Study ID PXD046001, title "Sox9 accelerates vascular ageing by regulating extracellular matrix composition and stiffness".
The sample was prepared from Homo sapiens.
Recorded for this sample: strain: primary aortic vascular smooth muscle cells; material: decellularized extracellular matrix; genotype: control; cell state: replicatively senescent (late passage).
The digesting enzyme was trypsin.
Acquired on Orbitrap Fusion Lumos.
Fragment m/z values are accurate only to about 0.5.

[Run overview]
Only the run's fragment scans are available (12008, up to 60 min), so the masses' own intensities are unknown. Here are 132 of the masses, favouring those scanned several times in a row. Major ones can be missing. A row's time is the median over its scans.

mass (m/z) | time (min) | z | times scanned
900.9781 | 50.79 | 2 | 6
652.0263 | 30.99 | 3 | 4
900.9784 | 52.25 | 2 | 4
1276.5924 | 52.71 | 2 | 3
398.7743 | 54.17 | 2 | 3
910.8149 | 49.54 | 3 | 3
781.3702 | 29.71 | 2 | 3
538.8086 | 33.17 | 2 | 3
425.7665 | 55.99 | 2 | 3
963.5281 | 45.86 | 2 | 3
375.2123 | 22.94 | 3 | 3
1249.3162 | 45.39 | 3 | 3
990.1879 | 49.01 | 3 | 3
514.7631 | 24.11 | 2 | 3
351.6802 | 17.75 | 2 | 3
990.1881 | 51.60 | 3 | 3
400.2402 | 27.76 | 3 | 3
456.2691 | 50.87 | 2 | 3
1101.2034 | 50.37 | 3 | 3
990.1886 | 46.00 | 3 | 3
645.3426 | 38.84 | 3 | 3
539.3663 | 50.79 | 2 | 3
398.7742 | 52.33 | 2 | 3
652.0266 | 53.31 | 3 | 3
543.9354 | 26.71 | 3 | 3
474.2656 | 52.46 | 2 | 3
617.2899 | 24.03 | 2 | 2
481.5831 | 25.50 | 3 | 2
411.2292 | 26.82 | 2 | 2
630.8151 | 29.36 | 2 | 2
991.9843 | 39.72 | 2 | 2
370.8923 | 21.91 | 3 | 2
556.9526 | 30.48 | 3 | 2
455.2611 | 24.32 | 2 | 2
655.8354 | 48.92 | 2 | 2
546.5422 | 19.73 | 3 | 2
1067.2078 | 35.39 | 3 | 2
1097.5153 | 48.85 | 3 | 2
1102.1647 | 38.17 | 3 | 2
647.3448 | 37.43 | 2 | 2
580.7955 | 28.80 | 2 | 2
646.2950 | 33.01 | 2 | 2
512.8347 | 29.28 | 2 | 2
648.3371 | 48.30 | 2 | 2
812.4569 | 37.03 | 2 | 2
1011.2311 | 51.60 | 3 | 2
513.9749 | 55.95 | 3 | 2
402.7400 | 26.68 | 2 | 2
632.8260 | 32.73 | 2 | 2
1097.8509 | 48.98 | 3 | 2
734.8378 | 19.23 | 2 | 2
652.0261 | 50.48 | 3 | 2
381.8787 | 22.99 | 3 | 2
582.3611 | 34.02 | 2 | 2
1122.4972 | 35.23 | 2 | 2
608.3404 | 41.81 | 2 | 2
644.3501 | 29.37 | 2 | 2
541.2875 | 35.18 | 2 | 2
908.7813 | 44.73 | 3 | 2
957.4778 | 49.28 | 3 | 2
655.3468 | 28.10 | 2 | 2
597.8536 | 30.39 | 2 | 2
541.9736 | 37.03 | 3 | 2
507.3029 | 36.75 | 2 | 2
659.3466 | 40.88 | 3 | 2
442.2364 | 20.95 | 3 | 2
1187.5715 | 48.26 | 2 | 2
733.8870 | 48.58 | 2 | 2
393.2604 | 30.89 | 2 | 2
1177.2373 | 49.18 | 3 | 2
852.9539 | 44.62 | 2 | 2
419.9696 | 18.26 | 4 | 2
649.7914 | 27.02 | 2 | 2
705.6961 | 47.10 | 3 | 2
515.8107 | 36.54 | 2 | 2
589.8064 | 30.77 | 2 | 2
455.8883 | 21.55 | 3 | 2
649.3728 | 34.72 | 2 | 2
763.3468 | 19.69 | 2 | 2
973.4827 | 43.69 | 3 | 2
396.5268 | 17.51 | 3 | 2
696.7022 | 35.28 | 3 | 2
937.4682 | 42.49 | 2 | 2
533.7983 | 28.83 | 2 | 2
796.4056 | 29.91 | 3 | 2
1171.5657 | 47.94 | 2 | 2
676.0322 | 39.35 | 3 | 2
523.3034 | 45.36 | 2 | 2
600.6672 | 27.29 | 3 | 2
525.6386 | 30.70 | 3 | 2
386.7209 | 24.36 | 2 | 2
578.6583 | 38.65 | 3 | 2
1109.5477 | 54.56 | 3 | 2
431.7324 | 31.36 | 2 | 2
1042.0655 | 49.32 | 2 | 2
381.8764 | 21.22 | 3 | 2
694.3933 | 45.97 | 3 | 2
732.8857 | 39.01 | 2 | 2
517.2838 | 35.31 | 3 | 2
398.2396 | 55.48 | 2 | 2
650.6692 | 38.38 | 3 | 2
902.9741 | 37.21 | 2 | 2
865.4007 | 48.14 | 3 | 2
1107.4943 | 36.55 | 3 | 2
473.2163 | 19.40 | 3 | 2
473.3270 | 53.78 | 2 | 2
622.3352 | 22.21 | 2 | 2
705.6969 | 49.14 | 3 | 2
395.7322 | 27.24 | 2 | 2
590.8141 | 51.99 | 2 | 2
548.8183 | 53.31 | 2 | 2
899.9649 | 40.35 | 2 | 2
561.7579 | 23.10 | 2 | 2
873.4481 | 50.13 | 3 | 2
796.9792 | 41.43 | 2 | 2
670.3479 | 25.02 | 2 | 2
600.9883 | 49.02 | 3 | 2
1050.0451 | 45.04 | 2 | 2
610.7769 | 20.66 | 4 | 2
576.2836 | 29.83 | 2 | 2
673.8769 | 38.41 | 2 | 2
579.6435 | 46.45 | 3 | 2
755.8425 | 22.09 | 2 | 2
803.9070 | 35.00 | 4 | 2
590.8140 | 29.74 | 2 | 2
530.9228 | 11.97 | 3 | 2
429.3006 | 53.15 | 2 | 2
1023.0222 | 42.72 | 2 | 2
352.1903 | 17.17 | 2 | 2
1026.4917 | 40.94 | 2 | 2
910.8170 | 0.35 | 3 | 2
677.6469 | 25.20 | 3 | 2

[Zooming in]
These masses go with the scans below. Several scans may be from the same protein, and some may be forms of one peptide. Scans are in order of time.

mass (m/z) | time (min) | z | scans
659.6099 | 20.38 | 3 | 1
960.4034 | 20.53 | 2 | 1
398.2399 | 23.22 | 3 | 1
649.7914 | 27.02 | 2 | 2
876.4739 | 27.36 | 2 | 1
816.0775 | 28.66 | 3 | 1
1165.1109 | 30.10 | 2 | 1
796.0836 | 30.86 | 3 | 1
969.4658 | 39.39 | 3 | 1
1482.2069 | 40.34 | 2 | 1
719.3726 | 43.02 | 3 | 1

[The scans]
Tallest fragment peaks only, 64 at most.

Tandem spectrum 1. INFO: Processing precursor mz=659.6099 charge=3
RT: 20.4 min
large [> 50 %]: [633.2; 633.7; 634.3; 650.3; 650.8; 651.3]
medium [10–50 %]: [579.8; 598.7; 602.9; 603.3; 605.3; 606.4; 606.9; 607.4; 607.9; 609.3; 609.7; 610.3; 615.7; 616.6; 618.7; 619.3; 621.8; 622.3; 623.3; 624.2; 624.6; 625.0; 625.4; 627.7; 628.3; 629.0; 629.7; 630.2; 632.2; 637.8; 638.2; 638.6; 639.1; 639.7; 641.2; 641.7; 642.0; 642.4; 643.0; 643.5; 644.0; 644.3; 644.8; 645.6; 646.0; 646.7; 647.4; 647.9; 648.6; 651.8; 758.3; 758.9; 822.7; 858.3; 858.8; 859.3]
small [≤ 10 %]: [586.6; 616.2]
Candidates:
  FNAESQGC[Carbamidomethyl]NH[Carbamidomethyl]EEDAGVR, 15%
  FNAESQGC[Carbamidomethyl]NHE[Carbamidomethyl]EDAGVR, 10%
  FNAESQGC[Carbamidomethyl]NHEED[Carbamidomethyl]AGVR, 10%
  FNAESQGC[Carbamidomethyl]NHEE[Carbamidomethyl]DAGVR, 5%
These differ only in where the modification sits.
Protein: Lysyl oxidase homolog 2 (LOXL2, Q9Y4K0), if the peptide is right
Assignments under the best match:
y11(2+)	650.8
y15(2+)	858.8

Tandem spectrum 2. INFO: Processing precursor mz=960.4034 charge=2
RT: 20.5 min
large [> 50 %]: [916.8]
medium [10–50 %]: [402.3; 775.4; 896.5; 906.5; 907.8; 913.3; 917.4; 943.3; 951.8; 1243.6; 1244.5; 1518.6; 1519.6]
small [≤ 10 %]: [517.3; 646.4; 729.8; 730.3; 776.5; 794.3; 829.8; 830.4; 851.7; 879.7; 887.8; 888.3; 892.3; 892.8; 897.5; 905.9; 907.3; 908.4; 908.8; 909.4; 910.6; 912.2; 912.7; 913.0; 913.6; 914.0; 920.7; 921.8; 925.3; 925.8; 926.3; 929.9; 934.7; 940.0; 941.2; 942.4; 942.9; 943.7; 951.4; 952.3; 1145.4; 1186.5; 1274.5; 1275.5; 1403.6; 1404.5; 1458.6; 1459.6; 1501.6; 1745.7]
Candidates:
  FNAESQGC[Carbamidomethyl]NHEEDAGVR, 99%
Protein: Lysyl oxidase homolog 2 (LOXL2, Q9Y4K0)
Assignments:
y4	402.3
y5	517.3
y6	646.4
y7	775.4
y10	1186.5
y11	1243.6
y13	1458.6
y13(2+)	729.8
y14(2+)	794.3
y15(2+)	829.8
b10	1145.4
b11	1274.5
b12	1403.6
b13	1518.6
b16	1745.7
b13-NH3	1501.6
parent-H2O(2+)	951.4
y7 M+1	776.5
y11 M+1	1244.5
b11 M+1	1275.5
b12 M+1	1404.5
y13 M+1	1459.6
b13 M+1	1519.6

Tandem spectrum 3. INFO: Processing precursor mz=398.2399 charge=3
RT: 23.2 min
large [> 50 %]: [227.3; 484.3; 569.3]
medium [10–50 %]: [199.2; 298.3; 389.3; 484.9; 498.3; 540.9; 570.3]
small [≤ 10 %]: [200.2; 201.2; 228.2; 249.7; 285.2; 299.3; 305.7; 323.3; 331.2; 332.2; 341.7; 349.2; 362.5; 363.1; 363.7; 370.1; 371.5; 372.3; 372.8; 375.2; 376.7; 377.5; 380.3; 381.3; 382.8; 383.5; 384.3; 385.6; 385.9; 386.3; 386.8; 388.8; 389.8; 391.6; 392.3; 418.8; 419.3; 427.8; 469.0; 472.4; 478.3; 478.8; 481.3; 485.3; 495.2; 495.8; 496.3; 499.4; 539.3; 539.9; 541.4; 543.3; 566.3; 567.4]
Candidates:
  KLKQAINYSK, 70%
Protein: E3 SUMO-protein ligase ZNF451 (ZNF451, Q9Y4E5), if the peptide is right
Assignments:
y3(2+)	199.2
b4	498.3
b5	569.3
b4 M+1	499.4
b5 M+1	570.3

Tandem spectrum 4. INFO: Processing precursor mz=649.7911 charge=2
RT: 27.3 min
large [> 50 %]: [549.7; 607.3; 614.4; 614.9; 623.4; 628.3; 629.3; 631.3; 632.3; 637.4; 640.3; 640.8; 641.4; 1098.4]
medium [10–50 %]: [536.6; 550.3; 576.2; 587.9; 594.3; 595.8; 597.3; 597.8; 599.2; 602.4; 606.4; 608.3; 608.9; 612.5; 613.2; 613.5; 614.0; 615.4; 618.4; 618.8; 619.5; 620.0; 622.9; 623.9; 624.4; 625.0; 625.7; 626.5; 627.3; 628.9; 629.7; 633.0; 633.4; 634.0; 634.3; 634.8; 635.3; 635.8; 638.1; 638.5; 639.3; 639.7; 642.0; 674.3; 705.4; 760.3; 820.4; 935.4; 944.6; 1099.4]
Candidates:
  SLYDDVD[Carbamidomethyl]TGEK, 45%
  SLYDDVDTGE[Carbamidomethyl]K, 25%
These differ only in where the modification sits.
Protein: Collagen alpha-1(XII) chain (COL12A1, Q99715), if the peptide is right
Assignments under the best match:
y5	606.4
y6	705.4
y7	820.4
y8	935.4
y9	1098.4
y9(2+)	549.7
b5	594.3
b5-H2O	576.2
parent-H2O(2+)	640.8
y9 M+1	1099.4

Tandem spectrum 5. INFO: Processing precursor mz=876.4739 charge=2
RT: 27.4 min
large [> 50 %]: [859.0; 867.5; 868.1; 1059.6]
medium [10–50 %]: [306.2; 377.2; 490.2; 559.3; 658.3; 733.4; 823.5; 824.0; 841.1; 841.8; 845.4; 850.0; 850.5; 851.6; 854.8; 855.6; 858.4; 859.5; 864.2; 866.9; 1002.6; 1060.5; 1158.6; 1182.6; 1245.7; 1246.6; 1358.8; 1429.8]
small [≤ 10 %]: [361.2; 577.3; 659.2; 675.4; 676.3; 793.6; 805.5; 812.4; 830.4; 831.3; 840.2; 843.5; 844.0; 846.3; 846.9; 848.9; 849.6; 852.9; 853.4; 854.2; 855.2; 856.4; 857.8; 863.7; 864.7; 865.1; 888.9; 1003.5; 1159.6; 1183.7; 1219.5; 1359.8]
Candidates:
  QH[Carbamidomethyl]ALSVGPQTTTLSVR, 75%
Protein: Collagen alpha-1(XII) chain (COL12A1, Q99715), if the peptide is right
Assignments:
y3	361.2
y9	1002.6
y10	1059.6
y11	1158.6
y12	1245.7
y13	1358.8
y14	1429.8
y15(2+)	812.4
b2-NH3	306.2
b3-NH3	377.2
b4-NH3	490.2
b5-NH3	577.3
b6-H2O	675.4
b7-NH3	733.4
b8-NH3	830.4
parent-H2O(2+)	867.5
y9 M+1	1003.5
y10 M+1	1060.5
y12 M+1	1246.6
y13 M+1	1359.8

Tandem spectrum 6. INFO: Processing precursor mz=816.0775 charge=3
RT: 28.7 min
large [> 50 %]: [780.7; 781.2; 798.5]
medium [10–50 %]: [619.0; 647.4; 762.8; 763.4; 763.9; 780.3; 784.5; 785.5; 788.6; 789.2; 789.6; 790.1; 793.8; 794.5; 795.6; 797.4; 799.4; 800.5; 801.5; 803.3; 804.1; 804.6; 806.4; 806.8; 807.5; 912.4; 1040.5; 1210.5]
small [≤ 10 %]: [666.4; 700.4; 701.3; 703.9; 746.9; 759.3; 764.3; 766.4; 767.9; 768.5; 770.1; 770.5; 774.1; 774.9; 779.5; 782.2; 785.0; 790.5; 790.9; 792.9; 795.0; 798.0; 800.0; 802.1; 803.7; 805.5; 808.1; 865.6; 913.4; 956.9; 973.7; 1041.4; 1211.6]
Candidates:
  ALIERPSQNNIGIQTM[Oxidation]EC[Carbamidomethyl]SLR, 90%
Protein: TP53-binding protein 1 (TP53BP1, Q12888)
Assignments:
y7	912.4
y8	1040.5
y10	1210.5
b11(2+)	619.0
b13(2+)	703.9
b17(2+)	956.9
b12(2+) or y5-NH3	647.4
y7 M+1	913.4
y8 M+1	1041.4
y10 M+1	1211.6

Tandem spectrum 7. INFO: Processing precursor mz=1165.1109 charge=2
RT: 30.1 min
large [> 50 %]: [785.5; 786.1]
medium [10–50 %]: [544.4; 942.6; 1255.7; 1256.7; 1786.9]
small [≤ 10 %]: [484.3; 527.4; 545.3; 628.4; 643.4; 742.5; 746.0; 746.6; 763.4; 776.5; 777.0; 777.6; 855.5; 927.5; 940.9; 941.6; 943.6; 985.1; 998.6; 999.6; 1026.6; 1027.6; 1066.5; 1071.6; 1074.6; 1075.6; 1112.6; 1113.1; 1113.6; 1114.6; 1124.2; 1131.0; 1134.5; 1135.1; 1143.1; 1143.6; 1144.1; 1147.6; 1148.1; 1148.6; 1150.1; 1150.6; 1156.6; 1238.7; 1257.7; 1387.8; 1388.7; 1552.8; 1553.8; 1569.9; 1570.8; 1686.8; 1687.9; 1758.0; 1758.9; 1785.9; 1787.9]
Candidates:
  VVYSPVDGTRPSESIVVPGNTR, 99%
Protein: Collagen alpha-1(XII) chain (COL12A1, Q99715)
Assignments:
y5	544.4
y6	643.4
y8	855.5
y9	942.6
y10	1071.6
y12	1255.7
y15(2+)	785.5
y18(2+)	940.9
b10	1074.6
b13	1387.8
b16	1686.8
b17	1785.9
y5-NH3	527.4
y15-NH3	1552.8
y15-H2O(2+)	776.5
a11	1143.6
a17	1758.0
y5 M+1	545.3
y9 M+1	943.6
b10 M+1	1075.6
y12 M+1	1256.7
b13 M+1	1388.7
y15-NH3 M+1	1553.8
b16 M+1	1687.9
b17 M+1	1786.9

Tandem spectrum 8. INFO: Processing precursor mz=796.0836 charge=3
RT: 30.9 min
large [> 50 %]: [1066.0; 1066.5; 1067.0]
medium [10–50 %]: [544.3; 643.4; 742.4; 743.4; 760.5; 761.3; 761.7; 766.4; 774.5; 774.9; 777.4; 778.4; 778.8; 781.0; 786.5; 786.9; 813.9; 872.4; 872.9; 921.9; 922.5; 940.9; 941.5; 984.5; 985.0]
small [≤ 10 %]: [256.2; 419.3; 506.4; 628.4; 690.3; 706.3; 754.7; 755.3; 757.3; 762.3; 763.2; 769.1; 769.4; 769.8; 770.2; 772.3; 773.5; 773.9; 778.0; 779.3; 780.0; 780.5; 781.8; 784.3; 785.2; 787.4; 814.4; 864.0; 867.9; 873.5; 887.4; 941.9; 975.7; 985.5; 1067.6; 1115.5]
Compared with scan 7, the neutral mass is about 57.02 Da heavier. The peaks in common include scan 7's y5, y6 and y18(2+).
Candidates:
  [Carbamidomethyl]-VVYSPVDGTRPSESIVVPGNTR, 80%
Protein: Collagen alpha-1(XII) chain (COL12A1, Q99715), if the peptide is right
Assignments:
y5	544.3
y6	643.4
y7	742.4
y12(2+)	628.4
y13(2+)	706.3
y18(2+)	940.9
y19(2+)	984.5
y20(2+)	1066.0
y21(2+)	1115.5
b2	256.2
b3	419.3
b4	506.4
b14(2+)	766.4
b16(2+)	872.4
b17(2+)	921.9
b15-H2O(2+)	813.9
y7 M+1	743.4

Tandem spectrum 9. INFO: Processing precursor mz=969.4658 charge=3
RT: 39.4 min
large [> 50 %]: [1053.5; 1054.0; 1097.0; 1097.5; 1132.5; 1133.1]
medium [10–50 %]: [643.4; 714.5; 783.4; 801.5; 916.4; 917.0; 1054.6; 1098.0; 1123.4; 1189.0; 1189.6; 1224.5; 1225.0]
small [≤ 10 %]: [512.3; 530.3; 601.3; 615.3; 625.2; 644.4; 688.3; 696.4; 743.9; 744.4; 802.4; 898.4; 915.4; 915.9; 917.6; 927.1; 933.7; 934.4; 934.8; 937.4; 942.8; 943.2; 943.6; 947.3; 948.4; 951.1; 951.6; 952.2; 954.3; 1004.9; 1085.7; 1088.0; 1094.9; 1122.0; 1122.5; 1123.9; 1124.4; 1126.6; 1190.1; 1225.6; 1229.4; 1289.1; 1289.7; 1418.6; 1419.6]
Candidates:
  SELEAIASPPAETHVFTVEDFDAFQR, 90%
Protein: Collagen alpha-1(XII) chain (COL12A1, Q99715)
Assignments:
y6	783.4
y9	1126.6
y18(2+)	1054.0
y19(2+)	1097.0
y20(2+)	1132.5
y21(2+)	1189.6
y22(2+)	1225.0
y23(2+)	1289.1
b5	530.3
b6	643.4
b7	714.5
b8	801.5
b5-H2O	512.3
b7-H2O	696.4
y25-H2O(3+) or y25-NH3(3+)	934.8
b6 M+1	644.4
b8 M+1	802.4

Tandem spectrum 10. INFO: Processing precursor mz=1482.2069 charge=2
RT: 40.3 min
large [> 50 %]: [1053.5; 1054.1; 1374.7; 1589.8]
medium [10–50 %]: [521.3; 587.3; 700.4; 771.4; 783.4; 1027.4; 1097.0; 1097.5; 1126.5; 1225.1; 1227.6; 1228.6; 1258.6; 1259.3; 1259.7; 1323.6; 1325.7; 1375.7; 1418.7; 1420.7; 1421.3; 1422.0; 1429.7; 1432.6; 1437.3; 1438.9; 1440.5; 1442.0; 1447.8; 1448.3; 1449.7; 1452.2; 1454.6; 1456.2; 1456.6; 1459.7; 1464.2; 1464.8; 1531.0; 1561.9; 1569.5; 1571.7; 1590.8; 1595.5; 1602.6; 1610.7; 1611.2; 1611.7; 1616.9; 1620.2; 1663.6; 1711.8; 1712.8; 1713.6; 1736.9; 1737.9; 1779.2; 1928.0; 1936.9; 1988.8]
Relative to scan 9, this peptide measures about 57.02 Da heavier. Shared peaks include scan 9's y6, y9, y19(2+) and y22(2+). Shifted by that mass: that scan's b5 to 587.3, b6 to 700.4, b7 to 771.4.
Candidates:
  [Carbamidomethyl]-SELEAIASPPAETHVFTVEDFDAFQR, 50%
  SE[Carbamidomethyl]LEAIASPPAETHVFTVEDFDAFQR, 10%
  SELE[Carbamidomethyl]AIASPPAETHVFTVEDFDAFQR, 10%
These differ only in where the modification sits.
Protein: Collagen alpha-1(XII) chain (COL12A1, Q99715), if the peptide is right
Assignments under the best match:
y4	521.3
y6	783.4
y8	1027.4
y9	1126.5
y10	1227.6
y11	1374.7
y13	1610.7
y14	1711.8
y18(2+)	1053.5
y19(2+)	1097.0
y22(2+)	1225.1
b5	587.3
b6	700.4
b7	771.4
b15	1589.8
b16	1736.9
b18	1936.9
y12-NH3	1456.6
y10 M+1	1228.6
y11 M+1	1375.7
b15 M+1	1590.8
y14 M+1	1712.8
b16 M+1	1737.9

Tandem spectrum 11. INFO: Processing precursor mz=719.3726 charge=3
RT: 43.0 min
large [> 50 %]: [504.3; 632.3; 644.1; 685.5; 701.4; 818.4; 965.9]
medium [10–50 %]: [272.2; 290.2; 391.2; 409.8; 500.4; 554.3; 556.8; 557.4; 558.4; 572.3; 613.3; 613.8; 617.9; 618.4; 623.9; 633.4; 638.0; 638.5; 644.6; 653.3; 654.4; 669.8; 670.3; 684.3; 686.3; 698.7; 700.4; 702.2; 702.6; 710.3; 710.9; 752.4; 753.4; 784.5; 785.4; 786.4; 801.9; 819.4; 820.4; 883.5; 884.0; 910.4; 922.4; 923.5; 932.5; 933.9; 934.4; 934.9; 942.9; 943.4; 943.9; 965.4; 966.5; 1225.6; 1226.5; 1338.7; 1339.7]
Candidates:
  LLPETPSD[Carbamidomethyl]PFAIWQITDR, 90%
Protein: Collagen alpha-1(XII) chain (COL12A1, Q99715)
Assignments:
y2	290.2
y3	391.2
y5	632.3
y6	818.4
y6(2+)	409.8
y10(2+)	623.9
y11(2+)	710.3
y13(2+)	801.9
y16(2+)	965.9
b5	554.3
b8	910.4
b11	1225.6
b11(2+)	613.3
b12	1338.7
b12(2+)	669.8
b15(2+)	883.5
b16(2+)	934.4
y2-H2O	272.2
y4 or b9(2+)	504.3
y5 M+1	633.4
y6 M+1	819.4
b12 M+1	1339.7

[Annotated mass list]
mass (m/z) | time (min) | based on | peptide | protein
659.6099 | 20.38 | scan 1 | FNAESQGC[Carbamidomethyl]NH[Carbamidomethyl]EEDAGVR (only a guess) | LOXL2, if the peptide is right
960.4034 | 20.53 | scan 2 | FNAESQGC[Carbamidomethyl]NHEEDAGVR | LOXL2
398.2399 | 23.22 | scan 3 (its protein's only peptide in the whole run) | KLKQAINYSK (uncertain) | ZNF451, if the peptide is right (rests on one peptide)
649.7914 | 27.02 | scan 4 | SLYDDVD[Carbamidomethyl]TGEK (only a guess) | COL12A1, if the peptide is right
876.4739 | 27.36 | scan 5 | QH[Carbamidomethyl]ALSVGPQTTTLSVR (uncertain) | COL12A1, if the peptide is right
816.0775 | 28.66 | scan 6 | ALIERPSQNNIGIQTM[Oxidation]EC[Carbamidomethyl]SLR | TP53BP1
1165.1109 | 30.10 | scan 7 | VVYSPVDGTRPSESIVVPGNTR | COL12A1
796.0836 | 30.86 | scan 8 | [Carbamidomethyl]-VVYSPVDGTRPSESIVVPGNTR (uncertain) | COL12A1, if the peptide is right
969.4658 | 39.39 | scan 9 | SELEAIASPPAETHVFTVEDFDAFQR | COL12A1
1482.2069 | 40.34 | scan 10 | [Carbamidomethyl]-SELEAIASPPAETHVFTVEDFDAFQR (uncertain) | COL12A1, if the peptide is right
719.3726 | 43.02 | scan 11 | LLPETPSD[Carbamidomethyl]PFAIWQITDR | COL12A1

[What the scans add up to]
- Scans 7, 9 and 11: 3 peptides of Collagen alpha-1(XII) chain (COL12A1, Q99715). These scans cover residues 582-607, 1966-1987 and 2585-2602 of its 3063 residues. Scans 4, 5, 8 and 10 may belong here too.